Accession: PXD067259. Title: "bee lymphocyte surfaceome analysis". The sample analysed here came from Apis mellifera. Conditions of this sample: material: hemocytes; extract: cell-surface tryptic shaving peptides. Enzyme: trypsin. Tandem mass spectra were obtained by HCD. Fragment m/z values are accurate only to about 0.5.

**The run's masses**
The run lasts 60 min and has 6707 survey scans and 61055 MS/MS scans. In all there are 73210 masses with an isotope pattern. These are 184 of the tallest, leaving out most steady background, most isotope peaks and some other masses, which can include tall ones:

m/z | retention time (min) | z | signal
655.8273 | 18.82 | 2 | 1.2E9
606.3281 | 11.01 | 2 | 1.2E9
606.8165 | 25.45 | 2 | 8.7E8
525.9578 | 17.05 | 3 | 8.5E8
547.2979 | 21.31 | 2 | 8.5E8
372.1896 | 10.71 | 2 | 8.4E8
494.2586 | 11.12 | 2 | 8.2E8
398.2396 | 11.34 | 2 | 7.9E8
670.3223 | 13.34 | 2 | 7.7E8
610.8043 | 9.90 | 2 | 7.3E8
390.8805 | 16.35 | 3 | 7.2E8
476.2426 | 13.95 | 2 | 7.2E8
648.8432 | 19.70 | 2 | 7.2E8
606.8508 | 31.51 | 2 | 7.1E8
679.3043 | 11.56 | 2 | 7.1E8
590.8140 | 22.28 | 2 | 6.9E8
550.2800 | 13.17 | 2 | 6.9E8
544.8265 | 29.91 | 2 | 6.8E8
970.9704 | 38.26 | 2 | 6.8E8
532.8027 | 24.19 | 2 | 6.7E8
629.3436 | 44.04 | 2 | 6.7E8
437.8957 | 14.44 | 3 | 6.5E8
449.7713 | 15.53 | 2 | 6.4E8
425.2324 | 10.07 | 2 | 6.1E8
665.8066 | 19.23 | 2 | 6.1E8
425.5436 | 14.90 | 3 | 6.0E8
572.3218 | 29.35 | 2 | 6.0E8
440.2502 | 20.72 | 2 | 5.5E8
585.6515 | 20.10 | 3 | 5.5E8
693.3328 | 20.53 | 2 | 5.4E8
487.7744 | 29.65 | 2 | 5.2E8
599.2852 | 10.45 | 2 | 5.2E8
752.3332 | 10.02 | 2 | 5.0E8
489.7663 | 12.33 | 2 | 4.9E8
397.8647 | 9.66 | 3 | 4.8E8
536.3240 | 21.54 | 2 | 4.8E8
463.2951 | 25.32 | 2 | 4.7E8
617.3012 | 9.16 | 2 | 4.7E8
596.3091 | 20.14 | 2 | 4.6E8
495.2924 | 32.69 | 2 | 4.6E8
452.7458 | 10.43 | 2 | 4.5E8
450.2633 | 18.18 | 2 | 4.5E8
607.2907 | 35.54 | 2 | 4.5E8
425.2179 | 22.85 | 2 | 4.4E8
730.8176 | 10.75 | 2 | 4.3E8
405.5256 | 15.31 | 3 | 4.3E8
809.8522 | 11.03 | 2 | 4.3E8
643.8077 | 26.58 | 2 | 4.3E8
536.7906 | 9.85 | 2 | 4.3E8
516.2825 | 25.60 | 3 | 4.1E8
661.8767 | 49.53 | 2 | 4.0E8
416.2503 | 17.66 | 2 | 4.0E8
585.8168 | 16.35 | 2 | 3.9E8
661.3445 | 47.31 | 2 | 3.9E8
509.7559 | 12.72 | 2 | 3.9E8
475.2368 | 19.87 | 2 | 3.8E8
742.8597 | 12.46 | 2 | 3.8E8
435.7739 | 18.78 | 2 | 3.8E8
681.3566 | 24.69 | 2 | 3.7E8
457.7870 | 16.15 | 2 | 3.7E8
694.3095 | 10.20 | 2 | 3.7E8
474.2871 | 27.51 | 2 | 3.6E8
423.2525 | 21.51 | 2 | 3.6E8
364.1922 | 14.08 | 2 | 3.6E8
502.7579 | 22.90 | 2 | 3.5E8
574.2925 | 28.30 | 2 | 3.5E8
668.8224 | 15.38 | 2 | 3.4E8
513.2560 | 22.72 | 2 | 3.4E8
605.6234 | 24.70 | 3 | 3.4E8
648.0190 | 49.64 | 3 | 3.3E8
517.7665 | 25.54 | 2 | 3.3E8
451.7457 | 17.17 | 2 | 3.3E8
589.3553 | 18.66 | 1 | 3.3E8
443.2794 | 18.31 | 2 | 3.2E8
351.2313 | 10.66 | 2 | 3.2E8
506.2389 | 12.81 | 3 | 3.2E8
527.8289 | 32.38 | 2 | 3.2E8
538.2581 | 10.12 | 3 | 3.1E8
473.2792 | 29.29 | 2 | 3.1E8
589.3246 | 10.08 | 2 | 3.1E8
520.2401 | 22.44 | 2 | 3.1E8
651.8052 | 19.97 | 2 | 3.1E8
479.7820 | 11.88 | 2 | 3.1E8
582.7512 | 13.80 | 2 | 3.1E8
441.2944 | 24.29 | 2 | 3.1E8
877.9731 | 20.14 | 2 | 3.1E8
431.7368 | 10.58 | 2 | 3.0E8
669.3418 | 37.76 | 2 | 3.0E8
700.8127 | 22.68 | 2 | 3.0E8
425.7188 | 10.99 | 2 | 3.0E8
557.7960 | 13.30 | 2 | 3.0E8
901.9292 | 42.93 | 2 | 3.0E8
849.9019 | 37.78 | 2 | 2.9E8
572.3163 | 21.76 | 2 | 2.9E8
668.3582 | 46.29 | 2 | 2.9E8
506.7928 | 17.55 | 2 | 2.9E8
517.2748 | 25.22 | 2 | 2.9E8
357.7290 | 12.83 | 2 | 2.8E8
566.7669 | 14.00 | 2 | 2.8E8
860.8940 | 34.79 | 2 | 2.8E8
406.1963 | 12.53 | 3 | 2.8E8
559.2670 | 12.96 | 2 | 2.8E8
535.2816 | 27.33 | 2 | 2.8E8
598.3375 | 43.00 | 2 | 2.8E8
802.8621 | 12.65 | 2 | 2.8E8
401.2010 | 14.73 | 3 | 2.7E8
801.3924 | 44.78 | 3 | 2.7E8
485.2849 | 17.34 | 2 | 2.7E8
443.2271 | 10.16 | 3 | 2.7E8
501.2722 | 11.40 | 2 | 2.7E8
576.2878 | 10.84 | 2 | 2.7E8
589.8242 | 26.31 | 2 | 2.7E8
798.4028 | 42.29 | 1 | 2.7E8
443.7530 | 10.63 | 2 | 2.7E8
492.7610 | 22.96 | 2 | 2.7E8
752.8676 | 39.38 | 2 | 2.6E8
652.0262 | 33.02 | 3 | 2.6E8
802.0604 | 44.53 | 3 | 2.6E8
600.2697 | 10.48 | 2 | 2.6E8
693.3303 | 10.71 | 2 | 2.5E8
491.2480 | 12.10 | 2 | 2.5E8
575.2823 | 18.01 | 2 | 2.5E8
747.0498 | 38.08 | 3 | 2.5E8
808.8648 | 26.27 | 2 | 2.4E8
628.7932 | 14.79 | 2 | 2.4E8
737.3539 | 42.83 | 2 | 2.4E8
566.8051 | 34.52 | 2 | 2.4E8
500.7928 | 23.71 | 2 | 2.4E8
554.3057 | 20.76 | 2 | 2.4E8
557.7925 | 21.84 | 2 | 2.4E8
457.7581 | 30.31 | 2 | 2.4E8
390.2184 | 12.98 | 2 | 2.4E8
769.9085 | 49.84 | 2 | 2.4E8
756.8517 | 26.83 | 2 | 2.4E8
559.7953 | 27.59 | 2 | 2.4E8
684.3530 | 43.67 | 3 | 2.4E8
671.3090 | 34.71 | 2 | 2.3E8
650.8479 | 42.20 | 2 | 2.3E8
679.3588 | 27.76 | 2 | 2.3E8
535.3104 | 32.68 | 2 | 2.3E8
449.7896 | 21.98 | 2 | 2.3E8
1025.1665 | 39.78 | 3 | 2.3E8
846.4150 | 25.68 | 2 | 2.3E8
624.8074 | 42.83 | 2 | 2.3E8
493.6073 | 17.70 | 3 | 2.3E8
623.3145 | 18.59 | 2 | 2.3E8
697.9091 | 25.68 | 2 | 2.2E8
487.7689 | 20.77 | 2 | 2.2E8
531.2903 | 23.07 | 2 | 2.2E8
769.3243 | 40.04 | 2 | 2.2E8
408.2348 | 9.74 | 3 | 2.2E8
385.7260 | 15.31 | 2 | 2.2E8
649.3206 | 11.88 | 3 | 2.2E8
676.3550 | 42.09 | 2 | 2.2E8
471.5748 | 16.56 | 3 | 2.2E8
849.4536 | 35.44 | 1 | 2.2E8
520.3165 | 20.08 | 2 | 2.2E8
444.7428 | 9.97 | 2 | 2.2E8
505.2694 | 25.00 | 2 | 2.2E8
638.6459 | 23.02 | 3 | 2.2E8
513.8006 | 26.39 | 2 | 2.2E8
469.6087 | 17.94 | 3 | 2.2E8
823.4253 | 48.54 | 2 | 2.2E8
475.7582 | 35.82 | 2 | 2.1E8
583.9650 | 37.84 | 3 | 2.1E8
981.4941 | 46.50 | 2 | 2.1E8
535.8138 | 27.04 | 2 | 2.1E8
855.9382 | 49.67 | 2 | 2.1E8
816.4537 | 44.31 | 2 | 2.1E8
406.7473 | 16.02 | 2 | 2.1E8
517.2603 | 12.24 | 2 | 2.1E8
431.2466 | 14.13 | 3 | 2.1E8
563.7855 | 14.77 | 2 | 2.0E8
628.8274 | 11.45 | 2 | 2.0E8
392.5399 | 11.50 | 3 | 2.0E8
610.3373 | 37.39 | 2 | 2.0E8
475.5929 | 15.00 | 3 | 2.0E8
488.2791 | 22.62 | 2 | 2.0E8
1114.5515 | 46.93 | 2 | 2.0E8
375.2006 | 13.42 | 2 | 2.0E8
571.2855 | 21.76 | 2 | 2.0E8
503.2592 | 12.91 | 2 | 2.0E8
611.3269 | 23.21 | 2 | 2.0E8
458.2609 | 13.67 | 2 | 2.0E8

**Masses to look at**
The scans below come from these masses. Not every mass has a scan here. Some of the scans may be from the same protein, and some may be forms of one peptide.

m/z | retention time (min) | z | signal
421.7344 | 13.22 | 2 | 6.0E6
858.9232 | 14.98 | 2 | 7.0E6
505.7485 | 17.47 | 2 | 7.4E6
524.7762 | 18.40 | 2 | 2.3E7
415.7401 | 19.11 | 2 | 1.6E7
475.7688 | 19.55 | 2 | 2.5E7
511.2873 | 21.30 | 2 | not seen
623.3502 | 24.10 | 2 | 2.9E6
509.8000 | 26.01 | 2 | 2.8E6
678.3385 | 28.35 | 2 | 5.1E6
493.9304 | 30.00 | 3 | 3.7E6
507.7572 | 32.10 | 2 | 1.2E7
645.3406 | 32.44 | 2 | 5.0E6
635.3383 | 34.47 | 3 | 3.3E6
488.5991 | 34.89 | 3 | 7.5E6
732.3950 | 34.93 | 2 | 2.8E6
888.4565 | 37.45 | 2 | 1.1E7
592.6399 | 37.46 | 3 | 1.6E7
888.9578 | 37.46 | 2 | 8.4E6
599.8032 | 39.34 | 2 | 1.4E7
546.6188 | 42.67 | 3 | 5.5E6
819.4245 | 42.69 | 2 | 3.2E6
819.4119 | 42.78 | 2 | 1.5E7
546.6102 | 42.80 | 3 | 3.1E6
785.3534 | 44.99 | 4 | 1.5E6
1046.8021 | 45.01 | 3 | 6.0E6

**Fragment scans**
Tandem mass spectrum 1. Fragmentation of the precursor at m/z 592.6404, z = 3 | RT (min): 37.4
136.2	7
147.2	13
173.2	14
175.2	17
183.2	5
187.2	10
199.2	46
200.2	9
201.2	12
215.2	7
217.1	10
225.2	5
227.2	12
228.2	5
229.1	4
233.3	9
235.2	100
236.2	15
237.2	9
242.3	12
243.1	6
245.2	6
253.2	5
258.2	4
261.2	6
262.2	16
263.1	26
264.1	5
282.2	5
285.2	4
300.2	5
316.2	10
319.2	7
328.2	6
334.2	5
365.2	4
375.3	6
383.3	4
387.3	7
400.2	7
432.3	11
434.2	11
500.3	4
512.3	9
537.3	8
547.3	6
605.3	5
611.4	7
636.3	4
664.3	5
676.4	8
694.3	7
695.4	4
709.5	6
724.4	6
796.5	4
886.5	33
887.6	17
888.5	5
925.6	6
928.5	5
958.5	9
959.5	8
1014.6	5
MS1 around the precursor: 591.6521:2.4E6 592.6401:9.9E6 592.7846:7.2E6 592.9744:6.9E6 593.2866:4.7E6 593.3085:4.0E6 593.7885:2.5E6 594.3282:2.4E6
Fragment ions: 147.2 [y1] | 262.2 [y2] | 375.3 [y3] | 605.3 [y5] | 676.4 [y6] | 886.5 [y8] | 1014.6 [y9] | 263.1 [b2] | 334.2 [b3] | 316.2 [b3-H2O] | 235.2 [a2] | 887.6 [y8 13C]
Best hit: DFAEGELKPLATEIDK
Conf.: confident

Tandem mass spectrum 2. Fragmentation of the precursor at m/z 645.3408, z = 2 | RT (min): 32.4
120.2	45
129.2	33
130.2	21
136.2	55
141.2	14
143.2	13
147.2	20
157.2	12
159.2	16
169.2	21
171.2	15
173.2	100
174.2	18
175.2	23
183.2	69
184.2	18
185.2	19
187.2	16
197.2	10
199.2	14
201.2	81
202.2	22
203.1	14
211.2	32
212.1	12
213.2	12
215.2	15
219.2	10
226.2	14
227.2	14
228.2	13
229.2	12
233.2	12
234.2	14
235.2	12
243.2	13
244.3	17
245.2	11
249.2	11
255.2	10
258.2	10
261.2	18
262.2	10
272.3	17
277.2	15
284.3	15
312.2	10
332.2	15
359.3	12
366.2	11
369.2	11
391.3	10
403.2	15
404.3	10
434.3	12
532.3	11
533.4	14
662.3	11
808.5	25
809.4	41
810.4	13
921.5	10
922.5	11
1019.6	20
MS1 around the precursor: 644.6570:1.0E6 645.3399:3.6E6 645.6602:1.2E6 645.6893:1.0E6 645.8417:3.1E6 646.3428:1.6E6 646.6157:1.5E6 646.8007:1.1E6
Fragment ions: 147.2 [y1] | 261.2 [y2] | 332.2 [y3] | 403.2 [y4] | 532.3 [y5] | 808.5 [y7] | 921.5 [y8] | 201.2 [b2] | 272.3 [b3] | 369.2 [b4] | 129.2 [y1-H2O] | 243.2 [y2-H2O] | 183.2 [b2-H2O] | 173.2 [a2] | 244.3 [a3] | 120.2 [immonium F]
Best hit: SLAPIFEEAANK
Conf.: confident

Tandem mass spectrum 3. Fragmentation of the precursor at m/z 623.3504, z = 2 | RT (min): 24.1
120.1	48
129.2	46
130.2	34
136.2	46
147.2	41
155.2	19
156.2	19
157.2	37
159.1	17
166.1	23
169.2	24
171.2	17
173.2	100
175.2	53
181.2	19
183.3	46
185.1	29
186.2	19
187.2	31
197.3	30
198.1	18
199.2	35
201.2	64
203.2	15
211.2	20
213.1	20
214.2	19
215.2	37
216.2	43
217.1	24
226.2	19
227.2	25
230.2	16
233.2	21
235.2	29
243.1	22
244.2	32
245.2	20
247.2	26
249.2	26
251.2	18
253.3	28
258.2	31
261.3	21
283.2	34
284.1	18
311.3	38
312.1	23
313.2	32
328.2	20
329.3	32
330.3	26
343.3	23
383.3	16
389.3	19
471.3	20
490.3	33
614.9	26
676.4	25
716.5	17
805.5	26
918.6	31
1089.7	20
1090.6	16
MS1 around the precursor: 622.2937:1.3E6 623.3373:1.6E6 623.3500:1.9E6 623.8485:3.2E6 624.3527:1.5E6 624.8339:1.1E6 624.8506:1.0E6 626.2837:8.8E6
Fragment ions: 175.2 [y1] | 1089.7 [y9] | 157.2 [y1-H2O] | 129.2 [a1] | 226.2 [a2] | 389.3 [a3] | 716.5 [y6 or b6] | 136.2 [immonium Y] | 1090.6 [y9 13C]
Best hit: RPYLGEIIER
Conf.: likely
Close rivals: DVILNGYNIPK [unlikely]
Another sequence also explains some of the peaks.

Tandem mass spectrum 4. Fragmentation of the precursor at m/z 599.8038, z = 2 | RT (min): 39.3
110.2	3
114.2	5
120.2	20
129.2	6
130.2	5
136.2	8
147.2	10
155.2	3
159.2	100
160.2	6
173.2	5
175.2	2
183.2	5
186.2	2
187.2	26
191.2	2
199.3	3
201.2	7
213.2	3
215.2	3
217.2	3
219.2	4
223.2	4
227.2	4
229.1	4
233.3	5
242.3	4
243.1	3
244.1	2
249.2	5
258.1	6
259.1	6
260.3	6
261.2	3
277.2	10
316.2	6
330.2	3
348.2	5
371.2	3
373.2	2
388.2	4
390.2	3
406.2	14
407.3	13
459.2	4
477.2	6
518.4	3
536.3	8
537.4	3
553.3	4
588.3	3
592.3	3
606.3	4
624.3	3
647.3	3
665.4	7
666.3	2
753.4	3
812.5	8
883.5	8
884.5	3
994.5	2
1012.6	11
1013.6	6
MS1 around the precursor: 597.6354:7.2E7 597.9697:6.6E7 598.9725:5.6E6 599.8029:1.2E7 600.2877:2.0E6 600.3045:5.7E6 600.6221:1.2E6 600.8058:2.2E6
Fragment ions: 147.2 [y1] | 260.3 [y2] | 407.3 [y3] | 536.3 [y4] | 665.4 [y5] | 812.5 [y6] | 883.5 [y7] | 1012.6 [y8] | 187.2 [b2] | 316.2 [b3] | 129.2 [y1-H2O] | 242.3 [y2-H2O] | 518.4 [y4-H2O] | 647.3 [y5-H2O] | 994.5 [y8-H2O] | 159.2 [a2] | 120.2 [immonium F] | 537.4 [y4 13C] | 666.3 [y5 13C] | 884.5 [y7 13C] | 1013.6 [y8 13C]
Best hit: SVEAFEEFIK
Conf.: confident

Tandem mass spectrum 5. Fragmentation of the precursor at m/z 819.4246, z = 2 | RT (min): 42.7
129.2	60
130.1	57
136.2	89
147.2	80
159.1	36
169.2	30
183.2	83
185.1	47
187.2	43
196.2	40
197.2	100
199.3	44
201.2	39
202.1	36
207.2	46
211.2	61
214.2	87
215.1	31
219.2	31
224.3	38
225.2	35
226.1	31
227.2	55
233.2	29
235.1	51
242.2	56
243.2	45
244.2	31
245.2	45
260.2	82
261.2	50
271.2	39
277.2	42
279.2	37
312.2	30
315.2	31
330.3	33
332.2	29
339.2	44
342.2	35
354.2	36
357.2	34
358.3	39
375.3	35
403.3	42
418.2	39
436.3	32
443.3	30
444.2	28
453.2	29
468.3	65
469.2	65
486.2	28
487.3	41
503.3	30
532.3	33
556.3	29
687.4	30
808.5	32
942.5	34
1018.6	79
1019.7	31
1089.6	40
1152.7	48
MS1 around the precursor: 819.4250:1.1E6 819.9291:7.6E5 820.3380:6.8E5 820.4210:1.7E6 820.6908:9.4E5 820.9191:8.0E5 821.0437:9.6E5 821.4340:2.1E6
Fragment ions: 147.2 [y1] | 260.2 [y2] | 375.3 [y3] | 942.5 [y7] | 1152.7 [y9] | 242.2 [b2] | 486.2 [b4] | 468.3 [b4-H2O] | 214.2 [a2] | 136.2 [immonium Y]
Best hit: QLEDPIKEFYDLK
Conf.: confident

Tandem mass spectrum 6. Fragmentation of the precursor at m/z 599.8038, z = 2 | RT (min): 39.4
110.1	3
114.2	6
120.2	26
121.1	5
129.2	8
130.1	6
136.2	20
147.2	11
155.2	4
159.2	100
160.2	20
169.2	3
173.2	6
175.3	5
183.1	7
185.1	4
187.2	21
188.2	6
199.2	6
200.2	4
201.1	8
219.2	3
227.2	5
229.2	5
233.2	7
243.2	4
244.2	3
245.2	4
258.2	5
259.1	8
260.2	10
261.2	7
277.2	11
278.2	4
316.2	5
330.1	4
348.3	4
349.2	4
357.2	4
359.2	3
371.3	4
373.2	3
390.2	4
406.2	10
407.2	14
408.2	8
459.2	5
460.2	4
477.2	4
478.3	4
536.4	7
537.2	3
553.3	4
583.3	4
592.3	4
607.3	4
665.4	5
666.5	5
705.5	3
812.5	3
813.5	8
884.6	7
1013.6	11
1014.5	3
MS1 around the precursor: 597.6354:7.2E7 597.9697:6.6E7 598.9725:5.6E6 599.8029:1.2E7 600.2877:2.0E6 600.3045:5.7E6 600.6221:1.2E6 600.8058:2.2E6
The same precursor as scan 4 and at about the same time. Recurring here: scan 4's b2, b3, y1, y2, y4, y5 and y6.
Fragment ions: 147.2 [y1] | 260.2 [y2] | 536.4 [y4] | 665.4 [y5] | 812.5 [y6] | 187.2 [b2] | 316.2 [b3] | 129.2 [y1-H2O] | 169.2 [b2-H2O] | 159.2 [a2] | 359.2 [a4] | 120.2 [immonium F] | 537.2 [y4 13C]
Best hit: SVEAFEEFIK
Conf.: confident

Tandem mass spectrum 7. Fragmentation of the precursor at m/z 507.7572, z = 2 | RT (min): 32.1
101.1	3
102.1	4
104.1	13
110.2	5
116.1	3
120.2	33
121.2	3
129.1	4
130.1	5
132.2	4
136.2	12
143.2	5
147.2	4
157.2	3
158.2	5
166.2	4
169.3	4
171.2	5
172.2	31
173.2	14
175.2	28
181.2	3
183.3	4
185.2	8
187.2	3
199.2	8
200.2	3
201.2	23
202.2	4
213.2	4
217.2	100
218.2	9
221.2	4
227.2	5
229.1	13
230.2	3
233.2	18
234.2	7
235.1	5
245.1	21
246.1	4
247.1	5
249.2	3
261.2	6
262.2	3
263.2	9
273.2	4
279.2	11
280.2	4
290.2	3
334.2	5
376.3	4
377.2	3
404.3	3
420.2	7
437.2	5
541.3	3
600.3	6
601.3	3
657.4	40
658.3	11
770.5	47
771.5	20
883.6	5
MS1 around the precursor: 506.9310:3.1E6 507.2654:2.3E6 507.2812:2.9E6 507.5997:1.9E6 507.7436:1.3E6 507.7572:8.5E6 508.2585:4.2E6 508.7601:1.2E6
Fragment ions: 175.2 [y1] | 290.2 [y2] | 437.2 [y3] | 600.3 [y4] | 657.4 [y5] | 770.5 [y6] | 883.6 [y7] | 245.1 [b2] | 157.2 [y1-H2O] | 158.2 [y1-NH3] | 273.2 [y2-NH3] | 420.2 [y3-NH3] | 227.2 [b2-H2O] | 217.2 [a2] | 120.2 [immonium F] | 136.2 [immonium Y] | 601.3 [y4 13C] | 658.3 [y5 13C] | 771.5 [y6 13C]
Best hit: MIIGYFDR
Conf.: confident

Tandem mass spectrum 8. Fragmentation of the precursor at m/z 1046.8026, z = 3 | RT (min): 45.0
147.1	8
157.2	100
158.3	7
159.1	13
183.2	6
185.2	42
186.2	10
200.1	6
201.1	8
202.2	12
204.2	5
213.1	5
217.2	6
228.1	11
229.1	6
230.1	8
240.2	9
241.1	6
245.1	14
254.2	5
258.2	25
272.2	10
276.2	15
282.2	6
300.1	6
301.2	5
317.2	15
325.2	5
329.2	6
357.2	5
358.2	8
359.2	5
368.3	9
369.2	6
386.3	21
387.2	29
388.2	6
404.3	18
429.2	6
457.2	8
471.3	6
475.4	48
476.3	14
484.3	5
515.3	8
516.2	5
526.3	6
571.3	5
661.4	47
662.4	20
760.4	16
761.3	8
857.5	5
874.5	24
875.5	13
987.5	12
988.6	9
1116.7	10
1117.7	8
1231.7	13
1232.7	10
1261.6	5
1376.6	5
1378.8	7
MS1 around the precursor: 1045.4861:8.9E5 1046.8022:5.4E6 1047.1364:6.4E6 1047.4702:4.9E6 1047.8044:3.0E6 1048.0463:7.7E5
Fragment ions: 147.1 [y1] | 276.2 [y2] | 404.3 [y3] | 475.4 [y4] | 661.4 [y5] | 760.4 [y6] | 874.5 [y7] | 987.5 [y8] | 1116.7 [y9] | 1231.7 [y10] | 1378.8 [y11] | 185.2 [b2] | 272.2 [b3] | 386.3 [b4] | 258.2 [y2-H2O] | 387.2 [y3-NH3] | 457.2 [y4-H2O] | 254.2 [b3-H2O] | 368.3 [b4-H2O] | 484.3 [b5-NH3] | 157.2 [a2] | 159.1 [immonium W] | 388.2 [y3-NH3 13C] | 476.3 [y4 13C] | 662.4 [y5 13C] | 761.3 [y6 13C] | 875.5 [y7 13C] | 988.6 [y8 13C] | 1117.7 [y9 13C] | 1232.7 [y10 13C]
Best hit: ALSNDEDETYHGSLNNFDELNVWAQEK
Conf.: confident

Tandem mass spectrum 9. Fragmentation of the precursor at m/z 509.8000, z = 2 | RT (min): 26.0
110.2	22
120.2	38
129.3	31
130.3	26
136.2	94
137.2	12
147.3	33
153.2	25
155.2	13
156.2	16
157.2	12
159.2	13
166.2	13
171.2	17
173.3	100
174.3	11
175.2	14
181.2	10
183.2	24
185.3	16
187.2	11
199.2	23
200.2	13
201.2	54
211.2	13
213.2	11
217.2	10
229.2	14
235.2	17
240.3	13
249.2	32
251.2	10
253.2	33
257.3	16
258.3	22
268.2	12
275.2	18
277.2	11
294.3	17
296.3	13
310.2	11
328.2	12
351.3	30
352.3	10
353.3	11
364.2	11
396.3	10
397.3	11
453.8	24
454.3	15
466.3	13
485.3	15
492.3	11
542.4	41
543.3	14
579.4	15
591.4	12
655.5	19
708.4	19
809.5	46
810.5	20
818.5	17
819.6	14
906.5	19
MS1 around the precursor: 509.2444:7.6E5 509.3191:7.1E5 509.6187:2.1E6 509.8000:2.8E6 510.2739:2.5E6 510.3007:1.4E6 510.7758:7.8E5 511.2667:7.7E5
Fragment ions: 147.3 [y1] | 275.2 [y2] | 485.3 [y4] | 542.4 [y5] | 655.5 [y6] | 818.5 [y7] | 466.3 [y8 2+] | 201.2 [b2] | 364.2 [b3] | 129.3 [y1-H2O] | 257.3 [y2-H2O] | 258.3 [y2-NH3] | 183.2 [b2-H2O] | 173.3 [a2] | 136.2 [immonium Y] | 543.3 [y5 13C]
Best hit: SLYLGPIQK
Conf.: confident

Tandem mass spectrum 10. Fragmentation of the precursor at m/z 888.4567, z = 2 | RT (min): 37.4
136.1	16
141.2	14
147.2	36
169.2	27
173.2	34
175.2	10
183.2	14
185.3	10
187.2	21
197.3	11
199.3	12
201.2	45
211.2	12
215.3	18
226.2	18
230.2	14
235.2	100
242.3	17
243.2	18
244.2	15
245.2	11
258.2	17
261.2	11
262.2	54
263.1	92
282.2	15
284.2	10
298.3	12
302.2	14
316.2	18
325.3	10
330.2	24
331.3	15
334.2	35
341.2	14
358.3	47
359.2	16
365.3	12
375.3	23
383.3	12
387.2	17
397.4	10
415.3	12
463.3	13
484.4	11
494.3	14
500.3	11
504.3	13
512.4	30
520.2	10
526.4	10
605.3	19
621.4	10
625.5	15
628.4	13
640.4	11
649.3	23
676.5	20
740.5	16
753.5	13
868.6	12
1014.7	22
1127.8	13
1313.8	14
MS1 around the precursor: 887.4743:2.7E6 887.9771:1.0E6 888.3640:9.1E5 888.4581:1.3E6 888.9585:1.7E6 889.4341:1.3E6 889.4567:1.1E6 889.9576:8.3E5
The same neutral mass as scan 1, in a different charge state and at about the same time. The peaks in common include scan 1's b2, b3, y1, y2, y3, y5, y6 and y9.
Fragment ions: 147.2 [y1] | 262.2 [y2] | 375.3 [y3] | 504.3 [y4] | 605.3 [y5] | 676.5 [y6] | 1014.7 [y9] | 1127.8 [y10] | 1313.8 [y12] | 263.1 [b2] | 334.2 [b3] | 463.3 [b4] | 520.2 [b5] | 649.3 [b6] | 494.3 [b9 2+] | 358.3 [y3-NH3] | 868.6 [y8-H2O] | 316.2 [b3-H2O] | 235.2 [a2] | 621.4 [a6] | 359.2 [y3-NH3 13C]
Best hit: DFAEGELKPLATEIDK
Conf.: confident

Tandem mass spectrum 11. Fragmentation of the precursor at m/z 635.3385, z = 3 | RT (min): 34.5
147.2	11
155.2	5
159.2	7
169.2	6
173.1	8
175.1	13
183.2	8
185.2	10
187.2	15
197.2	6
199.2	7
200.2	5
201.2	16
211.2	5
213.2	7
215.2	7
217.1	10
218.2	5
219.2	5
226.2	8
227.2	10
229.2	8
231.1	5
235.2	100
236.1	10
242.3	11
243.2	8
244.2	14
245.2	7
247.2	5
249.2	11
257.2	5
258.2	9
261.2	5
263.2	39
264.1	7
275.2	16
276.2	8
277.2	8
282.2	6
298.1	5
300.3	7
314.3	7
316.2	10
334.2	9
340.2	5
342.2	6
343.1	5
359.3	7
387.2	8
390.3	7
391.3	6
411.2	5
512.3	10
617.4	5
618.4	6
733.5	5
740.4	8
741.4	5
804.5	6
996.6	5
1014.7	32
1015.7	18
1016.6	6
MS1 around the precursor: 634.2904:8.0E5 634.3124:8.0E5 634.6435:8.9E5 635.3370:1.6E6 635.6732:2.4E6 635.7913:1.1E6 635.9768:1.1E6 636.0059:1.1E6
Compared with scan 1, this peptide measures about 128.09 Da heavier. Shared peaks include that scan's b2, b3 and y1. Moved by the same mass: scan 1's y2 to 390.3 (y3 here), y5 to 733.5 (y6 here), y6 to 804.5 (y7 here), y8 to 1014.7 (y9 here).
Fragment ions: 147.2 [y1] | 275.2 [y2] | 390.3 [y3] | 733.5 [y6] | 804.5 [y7] | 1014.7 [y9] | 263.2 [b2] | 334.2 [b3] | 258.2 [y2-NH3] | 996.6 [y9-H2O] | 316.2 [b3-H2O] | 235.2 [a2] | 1015.7 [y9 13C]
Best hit: DFAEGELKPLATEIDKK
Conf.: confident

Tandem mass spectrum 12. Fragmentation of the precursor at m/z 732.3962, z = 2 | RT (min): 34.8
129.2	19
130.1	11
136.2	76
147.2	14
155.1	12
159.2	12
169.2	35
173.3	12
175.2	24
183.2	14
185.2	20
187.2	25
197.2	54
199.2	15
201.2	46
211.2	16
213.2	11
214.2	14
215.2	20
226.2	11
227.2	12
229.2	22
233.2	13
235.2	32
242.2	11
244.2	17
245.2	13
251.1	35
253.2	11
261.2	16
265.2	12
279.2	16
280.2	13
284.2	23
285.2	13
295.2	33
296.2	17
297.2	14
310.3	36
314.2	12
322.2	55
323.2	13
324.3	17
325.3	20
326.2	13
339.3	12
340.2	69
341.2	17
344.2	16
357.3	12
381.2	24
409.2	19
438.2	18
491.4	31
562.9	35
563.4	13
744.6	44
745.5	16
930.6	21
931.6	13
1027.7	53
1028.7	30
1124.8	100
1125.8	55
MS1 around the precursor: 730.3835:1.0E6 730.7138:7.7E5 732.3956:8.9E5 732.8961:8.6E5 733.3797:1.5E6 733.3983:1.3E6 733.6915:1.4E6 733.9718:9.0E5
Fragment ions: 744.6 [y6] | 930.6 [y8] | 1027.7 [y9] | 1124.8 [y10] | 562.9 [y10 2+] | 340.2 [b3] | 185.2 [b2-H2O] | 409.2 [a4] | 175.2 [y1 or a2] | 322.2 [y2 or b3-H2O] | 745.5 [y6 13C] | 931.6 [y8 13C] | 1028.7 [y9 13C] | 1125.8 [y10 13C]
Best hit: AMHPPGEPIIVFR
Conf.: confident

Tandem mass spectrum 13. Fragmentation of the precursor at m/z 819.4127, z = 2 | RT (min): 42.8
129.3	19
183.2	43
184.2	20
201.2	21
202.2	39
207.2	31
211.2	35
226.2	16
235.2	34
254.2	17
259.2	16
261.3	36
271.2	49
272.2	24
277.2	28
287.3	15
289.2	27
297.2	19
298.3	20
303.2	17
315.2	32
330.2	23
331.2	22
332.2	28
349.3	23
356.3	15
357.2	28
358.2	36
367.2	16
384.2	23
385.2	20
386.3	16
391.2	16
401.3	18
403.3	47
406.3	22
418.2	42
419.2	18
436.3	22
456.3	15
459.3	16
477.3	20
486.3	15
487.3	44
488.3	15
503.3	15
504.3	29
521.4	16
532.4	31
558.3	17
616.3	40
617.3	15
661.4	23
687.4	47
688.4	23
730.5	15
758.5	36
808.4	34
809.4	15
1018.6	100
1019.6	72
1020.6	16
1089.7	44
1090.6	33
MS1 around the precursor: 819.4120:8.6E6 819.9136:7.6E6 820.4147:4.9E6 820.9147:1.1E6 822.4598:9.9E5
Compared with scan 2, this peptide measures about 348.14 Da heavier. Recurring here: that scan's y2, y4, y5 and y7.
Fragment ions: 261.3 [y2] | 403.3 [y4] | 532.4 [y5] | 661.4 [y6] | 808.4 [y7] | 1018.6 [y9] | 1089.7 [y10] | 235.2 [b2] | 349.3 [b3] | 436.3 [b4] | 129.3 [y1-H2O] | 315.2 [y3-NH3] | 418.2 [b4-H2O] | 207.2 [a2] | 521.4 [a5] | 332.2 [y3 or b3-NH3] | 809.4 [y7 13C] | 1019.6 [y9 13C] | 1090.6 [y10 13C]
Best hit: FSNSLAPIFEEAANK
Conf.: confident

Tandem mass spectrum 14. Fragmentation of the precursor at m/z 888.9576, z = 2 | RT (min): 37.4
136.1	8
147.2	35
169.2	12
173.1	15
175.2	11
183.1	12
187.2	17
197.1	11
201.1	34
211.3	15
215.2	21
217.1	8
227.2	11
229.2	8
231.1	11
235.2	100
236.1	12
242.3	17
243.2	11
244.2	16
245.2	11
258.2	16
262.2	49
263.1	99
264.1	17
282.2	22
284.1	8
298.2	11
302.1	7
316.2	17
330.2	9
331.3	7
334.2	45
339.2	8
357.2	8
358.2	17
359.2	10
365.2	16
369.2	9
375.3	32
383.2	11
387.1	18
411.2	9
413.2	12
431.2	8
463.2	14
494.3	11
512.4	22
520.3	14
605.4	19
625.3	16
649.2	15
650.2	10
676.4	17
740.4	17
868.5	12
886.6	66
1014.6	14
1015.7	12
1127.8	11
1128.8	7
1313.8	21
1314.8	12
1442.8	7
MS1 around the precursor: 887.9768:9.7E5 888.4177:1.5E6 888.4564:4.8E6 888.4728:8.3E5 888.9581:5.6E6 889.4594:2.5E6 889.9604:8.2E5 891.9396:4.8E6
Fragment ions: 147.2 [y1] | 262.2 [y2] | 375.3 [y3] | 605.4 [y5] | 676.4 [y6] | 886.6 [y8] | 1014.6 [y9] | 1127.8 [y10] | 1313.8 [y12] | 1442.8 [y13] | 263.1 [b2] | 334.2 [b3] | 463.2 [b4] | 520.3 [b5] | 649.2 [b6] | 494.3 [b9 2+] | 244.2 [y2-H2O] | 357.2 [y3-H2O] | 358.2 [y3-NH3] | 868.5 [y8-H2O] | 316.2 [b3-H2O] | 235.2 [a2] | 1128.8 [y10 13C] | 1314.8 [y12 13C]
Best hit: DFAEGELKPLATEIDK picked at isotope +1
Conf.: confident

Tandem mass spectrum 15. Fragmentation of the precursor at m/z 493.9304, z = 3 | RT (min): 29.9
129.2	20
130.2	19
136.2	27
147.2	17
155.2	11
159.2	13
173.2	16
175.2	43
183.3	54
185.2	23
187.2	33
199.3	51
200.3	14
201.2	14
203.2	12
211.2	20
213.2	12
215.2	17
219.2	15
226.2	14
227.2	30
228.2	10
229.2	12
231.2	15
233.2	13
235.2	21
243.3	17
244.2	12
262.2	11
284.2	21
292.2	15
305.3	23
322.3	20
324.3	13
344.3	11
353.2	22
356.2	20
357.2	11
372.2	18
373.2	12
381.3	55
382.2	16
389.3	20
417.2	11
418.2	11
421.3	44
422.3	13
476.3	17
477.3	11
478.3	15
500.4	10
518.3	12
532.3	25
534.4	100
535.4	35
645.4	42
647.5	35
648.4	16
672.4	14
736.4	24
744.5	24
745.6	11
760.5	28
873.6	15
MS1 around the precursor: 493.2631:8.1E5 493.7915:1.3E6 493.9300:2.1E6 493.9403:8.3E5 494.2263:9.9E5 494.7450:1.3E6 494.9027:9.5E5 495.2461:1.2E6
Fragment ions: 175.2 [y1] | 322.3 [y2] | 421.3 [y3] | 534.4 [y4] | 647.5 [y5] | 324.3 [y5 2+] | 744.5 [y6] | 873.6 [y7] | 219.2 [b2] | 356.2 [b3] | 227.2 [b4 2+] | 736.4 [b7] | 417.2 [b8 2+] | 305.3 [y2-NH3] | 532.3 [b5-H2O] | 422.3 [y3 13C] | 535.4 [y4 13C] | 648.4 [y5 13C] | 745.6 [y6 13C]
Best hit: AM(ox)HPPGEPIIVFR
Conf.: confident

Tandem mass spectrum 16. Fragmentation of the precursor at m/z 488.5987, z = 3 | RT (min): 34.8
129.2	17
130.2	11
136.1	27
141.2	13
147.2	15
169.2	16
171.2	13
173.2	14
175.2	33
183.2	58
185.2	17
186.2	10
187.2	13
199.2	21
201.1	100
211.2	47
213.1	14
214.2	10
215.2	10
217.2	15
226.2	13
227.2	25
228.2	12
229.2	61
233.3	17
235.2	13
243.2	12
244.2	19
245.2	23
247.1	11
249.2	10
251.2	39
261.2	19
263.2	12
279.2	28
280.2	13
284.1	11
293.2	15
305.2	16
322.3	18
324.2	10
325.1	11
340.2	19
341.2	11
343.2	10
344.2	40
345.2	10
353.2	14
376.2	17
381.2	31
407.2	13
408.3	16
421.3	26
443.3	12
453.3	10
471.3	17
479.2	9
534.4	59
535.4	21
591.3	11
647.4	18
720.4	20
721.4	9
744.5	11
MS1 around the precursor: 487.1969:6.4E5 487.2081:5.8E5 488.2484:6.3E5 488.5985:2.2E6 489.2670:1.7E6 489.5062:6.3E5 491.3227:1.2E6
Against scan 15, this peptide measures about 16.00 Da lighter. The peaks in common include scan 15's y1, y2, y3, y4, y5 and y6. Moved by the same mass: that scan's b3 to 340.2, b7 to 720.4.
Fragment ions: 175.2 [y1] | 322.3 [y2] | 421.3 [y3] | 211.2 [y3 2+] | 534.4 [y4] | 647.4 [y5] | 744.5 [y6] | 340.2 [b3] | 591.3 [b6] | 720.4 [b7] | 305.2 [y2-NH3] | 185.2 [b2-H2O] | 535.4 [y4 13C] | 721.4 [b7 13C]
Best hit: AMHPPGEPIIVFR
Conf.: confident

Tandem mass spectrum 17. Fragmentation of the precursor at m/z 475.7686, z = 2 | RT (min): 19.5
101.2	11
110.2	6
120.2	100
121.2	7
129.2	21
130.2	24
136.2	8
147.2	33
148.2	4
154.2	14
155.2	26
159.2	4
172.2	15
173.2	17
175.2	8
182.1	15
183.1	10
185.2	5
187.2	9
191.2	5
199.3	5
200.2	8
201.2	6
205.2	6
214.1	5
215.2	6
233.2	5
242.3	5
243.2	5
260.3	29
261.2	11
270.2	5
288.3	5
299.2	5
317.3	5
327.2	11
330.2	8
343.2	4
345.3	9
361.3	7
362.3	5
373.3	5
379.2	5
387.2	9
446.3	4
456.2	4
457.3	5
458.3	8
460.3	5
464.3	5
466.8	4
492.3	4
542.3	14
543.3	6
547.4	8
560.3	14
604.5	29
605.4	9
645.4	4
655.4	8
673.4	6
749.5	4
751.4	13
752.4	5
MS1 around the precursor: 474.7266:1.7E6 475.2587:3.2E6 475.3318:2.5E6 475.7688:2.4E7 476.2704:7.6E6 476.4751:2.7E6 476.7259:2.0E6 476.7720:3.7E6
Fragment ions: 147.2 [y1] | 260.3 [y2] | 373.3 [y3] | 460.3 [y4] | 547.4 [y5] | 604.5 [y6] | 751.4 [y7] | 200.2 [b2] | 129.2 [y1-H2O] | 130.2 [y1-NH3] | 242.3 [y2-H2O] | 182.1 [b2-H2O] | 330.2 [b3-NH3] | 387.2 [b4-NH3] | 560.3 [b6-H2O] | 673.4 [b7-H2O] | 101.2 [a1] | 172.2 [a2] | 120.2 [immonium F] | 605.4 [y6 13C] | 752.4 [y7 13C]
Best hit: QAFGSSIIK
Conf.: confident

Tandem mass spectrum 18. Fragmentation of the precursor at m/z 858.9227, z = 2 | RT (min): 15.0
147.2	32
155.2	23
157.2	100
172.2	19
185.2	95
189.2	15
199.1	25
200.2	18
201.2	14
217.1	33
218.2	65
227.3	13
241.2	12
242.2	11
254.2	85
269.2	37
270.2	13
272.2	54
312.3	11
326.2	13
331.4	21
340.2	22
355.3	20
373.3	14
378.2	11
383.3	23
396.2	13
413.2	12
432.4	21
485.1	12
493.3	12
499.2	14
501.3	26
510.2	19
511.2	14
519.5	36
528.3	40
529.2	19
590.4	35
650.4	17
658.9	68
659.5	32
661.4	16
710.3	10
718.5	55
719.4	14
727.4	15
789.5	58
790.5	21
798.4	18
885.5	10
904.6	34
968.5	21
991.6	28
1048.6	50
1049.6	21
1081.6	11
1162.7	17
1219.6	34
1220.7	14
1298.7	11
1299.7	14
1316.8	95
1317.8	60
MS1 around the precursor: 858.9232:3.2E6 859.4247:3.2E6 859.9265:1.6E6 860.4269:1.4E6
Fragment ions: 147.2 [y1] | 218.2 [y2] | 331.4 [y3] | 432.4 [y4] | 519.5 [y5] | 590.4 [y6] | 661.4 [y7] | 718.5 [y8] | 789.5 [y9] | 904.6 [y10] | 991.6 [y11] | 1048.6 [y12] | 1162.7 [y13] | 1219.6 [y14] | 1316.8 [y15] | 658.9 [y15 2+] | 185.2 [b2] | 272.2 [b3] | 1298.7 [y15-H2O] | 1299.7 [y15-NH3] | 254.2 [b3-H2O] | 383.3 [b4-H2O] | 157.2 [a2] | 373.3 [a4] | 719.4 [y8 13C] | 790.5 [y9 13C] | 1049.6 [y12 13C] | 1220.7 [y14 13C] | 1317.8 [y15 13C]
Best hit: ALSEPGNGSDAGAASTIAK
Conf.: confident

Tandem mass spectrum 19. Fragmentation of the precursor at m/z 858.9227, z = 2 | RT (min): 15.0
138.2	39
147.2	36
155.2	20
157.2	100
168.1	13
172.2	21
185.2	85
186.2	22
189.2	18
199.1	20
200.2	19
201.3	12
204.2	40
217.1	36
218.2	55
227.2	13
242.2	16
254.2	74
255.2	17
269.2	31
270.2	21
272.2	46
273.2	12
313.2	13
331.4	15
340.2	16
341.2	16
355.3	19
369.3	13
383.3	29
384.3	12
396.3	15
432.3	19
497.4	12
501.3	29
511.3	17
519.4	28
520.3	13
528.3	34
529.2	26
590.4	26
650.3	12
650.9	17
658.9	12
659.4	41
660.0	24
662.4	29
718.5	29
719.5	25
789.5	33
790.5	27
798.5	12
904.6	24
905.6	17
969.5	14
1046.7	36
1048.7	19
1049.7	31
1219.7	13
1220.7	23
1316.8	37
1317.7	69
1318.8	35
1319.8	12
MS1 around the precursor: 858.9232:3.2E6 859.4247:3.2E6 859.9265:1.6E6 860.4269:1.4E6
Same precursor as scan 18 and at about the same time. The peaks in common include that scan's y6, y8, y9, y10, y12, y14, y15 and y15 2+.
Fragment ions: 147.2 [y1] | 218.2 [y2] | 331.4 [y3] | 432.3 [y4] | 519.4 [y5] | 590.4 [y6] | 718.5 [y8] | 789.5 [y9] | 904.6 [y10] | 1048.7 [y12] | 1219.7 [y14] | 1316.8 [y15] | 658.9 [y15 2+] | 185.2 [b2] | 272.2 [b3] | 313.2 [y3-H2O] | 254.2 [b3-H2O] | 383.3 [b4-H2O] | 157.2 [a2] | 520.3 [y5 13C] | 905.6 [y10 13C]
Best hit: ALSEPGNGSDAGAASTIAK
Conf.: confident

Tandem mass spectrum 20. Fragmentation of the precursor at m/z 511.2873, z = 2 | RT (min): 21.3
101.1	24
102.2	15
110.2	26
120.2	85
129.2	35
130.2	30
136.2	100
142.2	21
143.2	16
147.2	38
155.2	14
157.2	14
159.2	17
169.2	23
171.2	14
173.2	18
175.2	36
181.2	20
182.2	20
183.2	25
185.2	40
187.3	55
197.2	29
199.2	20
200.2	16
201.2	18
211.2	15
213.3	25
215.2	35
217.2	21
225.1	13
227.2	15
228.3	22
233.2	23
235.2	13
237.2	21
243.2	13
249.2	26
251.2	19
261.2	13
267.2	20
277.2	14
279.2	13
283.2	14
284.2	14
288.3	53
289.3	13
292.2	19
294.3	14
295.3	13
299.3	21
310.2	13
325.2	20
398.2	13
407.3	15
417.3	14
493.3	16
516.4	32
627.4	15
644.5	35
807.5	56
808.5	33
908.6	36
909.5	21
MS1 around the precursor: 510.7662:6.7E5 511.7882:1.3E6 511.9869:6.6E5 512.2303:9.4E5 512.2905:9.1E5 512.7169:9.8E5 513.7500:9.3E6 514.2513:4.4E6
Fragment ions: 175.2 [y1] | 288.3 [y2] | 417.3 [y3] | 516.4 [y4] | 644.5 [y5] | 807.5 [y6] | 908.6 [y7] | 215.2 [b2] | 157.2 [y1-H2O] | 627.4 [y5-NH3] | 197.2 [b2-H2O] | 187.3 [a2] | 136.2 [immonium Y] | 808.5 [y6 13C] | 909.5 [y7 13C]
Best hit: ITYQVEIR
Conf.: confident

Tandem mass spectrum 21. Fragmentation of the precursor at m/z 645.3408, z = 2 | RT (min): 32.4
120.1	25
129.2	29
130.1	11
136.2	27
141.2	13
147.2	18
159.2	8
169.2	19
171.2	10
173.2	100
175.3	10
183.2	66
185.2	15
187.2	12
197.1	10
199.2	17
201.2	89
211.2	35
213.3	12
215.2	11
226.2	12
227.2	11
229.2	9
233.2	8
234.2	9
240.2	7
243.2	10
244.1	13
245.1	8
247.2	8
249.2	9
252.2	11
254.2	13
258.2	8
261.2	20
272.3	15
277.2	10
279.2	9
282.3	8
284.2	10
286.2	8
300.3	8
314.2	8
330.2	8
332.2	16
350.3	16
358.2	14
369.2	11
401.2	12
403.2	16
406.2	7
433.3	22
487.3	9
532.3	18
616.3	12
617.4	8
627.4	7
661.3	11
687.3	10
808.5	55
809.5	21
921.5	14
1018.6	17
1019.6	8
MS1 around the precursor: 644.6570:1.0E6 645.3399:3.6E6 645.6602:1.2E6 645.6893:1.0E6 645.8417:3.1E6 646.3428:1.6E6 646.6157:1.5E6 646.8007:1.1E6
Same precursor as scan 2 and at about the same time. Shared peaks include that scan's b4, y1, y2, y3, y4, y5, y7 and y8.
Fragment ions: 147.2 [y1] | 261.2 [y2] | 332.2 [y3] | 403.2 [y4] | 532.3 [y5] | 661.3 [y6] | 808.5 [y7] | 921.5 [y8] | 1018.6 [y9] | 201.2 [b2] | 272.3 [b3] | 369.2 [b4] | 129.2 [y1-H2O] | 243.2 [y2-H2O] | 314.2 [y3-H2O] | 183.2 [b2-H2O] | 254.2 [b3-H2O] | 173.2 [a2] | 244.1 [a3 or y2-NH3] | 120.1 [immonium F] | 809.5 [y7 13C] | 1019.6 [y9 13C]
Best hit: SLAPIFEEAANK
Conf.: confident

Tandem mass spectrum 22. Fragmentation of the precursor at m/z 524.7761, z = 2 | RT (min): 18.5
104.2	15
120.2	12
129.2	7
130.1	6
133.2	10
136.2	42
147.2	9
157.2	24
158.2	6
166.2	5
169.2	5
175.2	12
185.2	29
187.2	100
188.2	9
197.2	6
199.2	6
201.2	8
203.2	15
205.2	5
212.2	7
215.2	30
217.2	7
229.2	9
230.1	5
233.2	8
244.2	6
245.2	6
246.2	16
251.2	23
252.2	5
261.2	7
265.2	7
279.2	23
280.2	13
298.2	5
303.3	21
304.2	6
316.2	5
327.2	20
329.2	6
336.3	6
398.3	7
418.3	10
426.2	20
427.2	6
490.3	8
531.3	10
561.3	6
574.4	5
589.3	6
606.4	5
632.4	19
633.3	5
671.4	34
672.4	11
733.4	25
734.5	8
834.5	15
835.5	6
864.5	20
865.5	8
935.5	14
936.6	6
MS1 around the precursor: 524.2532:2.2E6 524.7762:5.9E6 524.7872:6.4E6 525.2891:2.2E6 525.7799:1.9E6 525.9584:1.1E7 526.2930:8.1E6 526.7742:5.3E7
Fragment ions: 175.2 [y1] | 303.3 [y3] | 418.3 [y4] | 531.3 [y5] | 632.4 [y6] | 733.4 [y7] | 864.5 [y8] | 935.5 [y9] | 185.2 [b2] | 316.2 [b3] | 215.2 [y2-NH3] | 298.2 [b3-H2O] | 157.2 [a2 or y1-H2O] | 104.2 [immonium M] | 633.3 [y6 13C] | 734.5 [y7 13C] | 865.5 [y8 13C] | 936.6 [y9 13C]
Best hit: IAMTTLDAGR
Conf.: confident

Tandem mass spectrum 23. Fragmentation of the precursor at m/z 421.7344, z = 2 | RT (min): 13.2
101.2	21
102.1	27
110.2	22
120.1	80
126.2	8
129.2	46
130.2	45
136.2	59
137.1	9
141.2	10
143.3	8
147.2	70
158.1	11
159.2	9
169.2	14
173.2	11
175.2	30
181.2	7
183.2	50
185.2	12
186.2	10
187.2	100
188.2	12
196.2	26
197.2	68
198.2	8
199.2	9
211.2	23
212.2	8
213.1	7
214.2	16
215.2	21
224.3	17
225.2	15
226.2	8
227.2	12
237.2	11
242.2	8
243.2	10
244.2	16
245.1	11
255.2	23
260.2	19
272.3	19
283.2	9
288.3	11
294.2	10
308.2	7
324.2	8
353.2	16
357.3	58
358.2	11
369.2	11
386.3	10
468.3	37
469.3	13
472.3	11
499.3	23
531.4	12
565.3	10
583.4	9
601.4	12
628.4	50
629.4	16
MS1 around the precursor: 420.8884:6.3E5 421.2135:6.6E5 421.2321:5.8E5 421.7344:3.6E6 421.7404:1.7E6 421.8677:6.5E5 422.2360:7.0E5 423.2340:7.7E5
Against scan 5, the neutral mass is about 795.38 Da lighter. The peaks in common include that scan's y1 and y2. Shifted by that mass: that scan's y9 to 357.3 (y3 here).
Fragment ions: 147.2 [y1] | 260.2 [y2] | 357.3 [y3] | 472.3 [y4] | 601.4 [y5] | 129.2 [y1-H2O] | 224.3 [b2-H2O] | 353.2 [b3-H2O] | 468.3 [b4-H2O] | 565.3 [b5-H2O] | 101.2 [a1] | 214.2 [a2] | 583.4 [b5 or y5-H2O] | 358.2 [y3 13C]
Best hit: QLEDPIK
Conf.: confident

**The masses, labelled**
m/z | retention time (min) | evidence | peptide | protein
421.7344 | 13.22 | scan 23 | QLEDPIK | Endoplasmic reticulum resident protein 44 isoform X1 (A0A7M7RAP6)
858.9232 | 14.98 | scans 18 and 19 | ALSEPGNGSDAGAASTIAK | Short-chain specific acyl-CoA dehydrogenase, mitochondrial (A0A7M7RA61)
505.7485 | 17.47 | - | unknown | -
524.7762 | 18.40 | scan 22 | IAMTTLDAGR | Short-chain specific acyl-CoA dehydrogenase, mitochondrial (A0A7M7RA61)
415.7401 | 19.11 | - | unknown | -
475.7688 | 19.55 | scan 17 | QAFGSSIIK | Short-chain specific acyl-CoA dehydrogenase, mitochondrial (A0A7M7RA61)
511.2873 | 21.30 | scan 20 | ITYQVEIR | Uncharacterized protein LOC552428 (A0A7M7TFW2)
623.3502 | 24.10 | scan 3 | RPYLGEIIER (uncertain) | Uncharacterized protein LOC552428 (A0A7M7TFW2), if the peptide is right
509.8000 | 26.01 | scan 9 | SLYLGPIQK | Short-chain specific acyl-CoA dehydrogenase, mitochondrial (A0A7M7RA61)
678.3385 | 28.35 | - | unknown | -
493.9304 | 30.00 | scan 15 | AM(ox)HPPGEPIIVFR | Endoplasmic reticulum resident protein 44 isoform X1 (A0A7M7RAP6)
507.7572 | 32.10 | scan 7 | MIIGYFDR | Endoplasmic reticulum resident protein 44 isoform X1 (A0A7M7RAP6)
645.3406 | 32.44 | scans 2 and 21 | SLAPIFEEAANK | Endoplasmic reticulum resident protein 44 isoform X1 (A0A7M7RAP6)
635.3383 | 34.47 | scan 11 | DFAEGELKPLATEIDKK | Short-chain specific acyl-CoA dehydrogenase, mitochondrial (A0A7M7RA61)
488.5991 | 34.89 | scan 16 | AMHPPGEPIIVFR | Endoplasmic reticulum resident protein 44 isoform X1 (A0A7M7RAP6)
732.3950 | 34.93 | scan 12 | AMHPPGEPIIVFR | Endoplasmic reticulum resident protein 44 isoform X1 (A0A7M7RAP6)
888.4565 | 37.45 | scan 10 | DFAEGELKPLATEIDK | Short-chain specific acyl-CoA dehydrogenase, mitochondrial (A0A7M7RA61)
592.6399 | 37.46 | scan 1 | DFAEGELKPLATEIDK | Short-chain specific acyl-CoA dehydrogenase, mitochondrial (A0A7M7RA61)
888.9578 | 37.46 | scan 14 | DFAEGELKPLATEIDK picked at isotope +1 | Short-chain specific acyl-CoA dehydrogenase, mitochondrial (A0A7M7RA61)
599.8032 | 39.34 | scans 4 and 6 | SVEAFEEFIK | Endoplasmic reticulum resident protein 44 isoform X1 (A0A7M7RAP6)
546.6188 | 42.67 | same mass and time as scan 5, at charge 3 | QLEDPIKEFYDLK | Endoplasmic reticulum resident protein 44 isoform X1 (A0A7M7RAP6)
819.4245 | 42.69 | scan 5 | QLEDPIKEFYDLK | Endoplasmic reticulum resident protein 44 isoform X1 (A0A7M7RAP6)
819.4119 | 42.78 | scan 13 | FSNSLAPIFEEAANK | Endoplasmic reticulum resident protein 44 isoform X1 (A0A7M7RAP6)
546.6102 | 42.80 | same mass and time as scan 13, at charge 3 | FSNSLAPIFEEAANK | Endoplasmic reticulum resident protein 44 isoform X1 (A0A7M7RAP6)
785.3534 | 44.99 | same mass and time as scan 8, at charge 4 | ALSNDEDETYHGSLNNFDELNVWAQEK | Endoplasmic reticulum resident protein 44 isoform X1 (A0A7M7RAP6)
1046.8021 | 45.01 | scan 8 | ALSNDEDETYHGSLNNFDELNVWAQEK | Endoplasmic reticulum resident protein 44 isoform X1 (A0A7M7RAP6)

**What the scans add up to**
- Scans 1, 9, 10, 11, 14, 17, 18, 19 and 22: 6 peptides of Short-chain specific acyl-CoA dehydrogenase, mitochondrial (LOC411697, A0A7M7RA61). These scans cover residues 42-58, 116-124, 148-166, 258-267 and 293-301 of its 408 residues.
- Scans 2, 4, 5, 6, 7, 8, 12, 13, 15, 16, 21 and 23: 8 peptides of Endoplasmic reticulum resident protein 44 isoform X1 (552191, A0A7M7RAP6). These scans cover residues 63-77, 131-140, 142-154, 165-172, 220-232 and 236-262 of its 427 residues.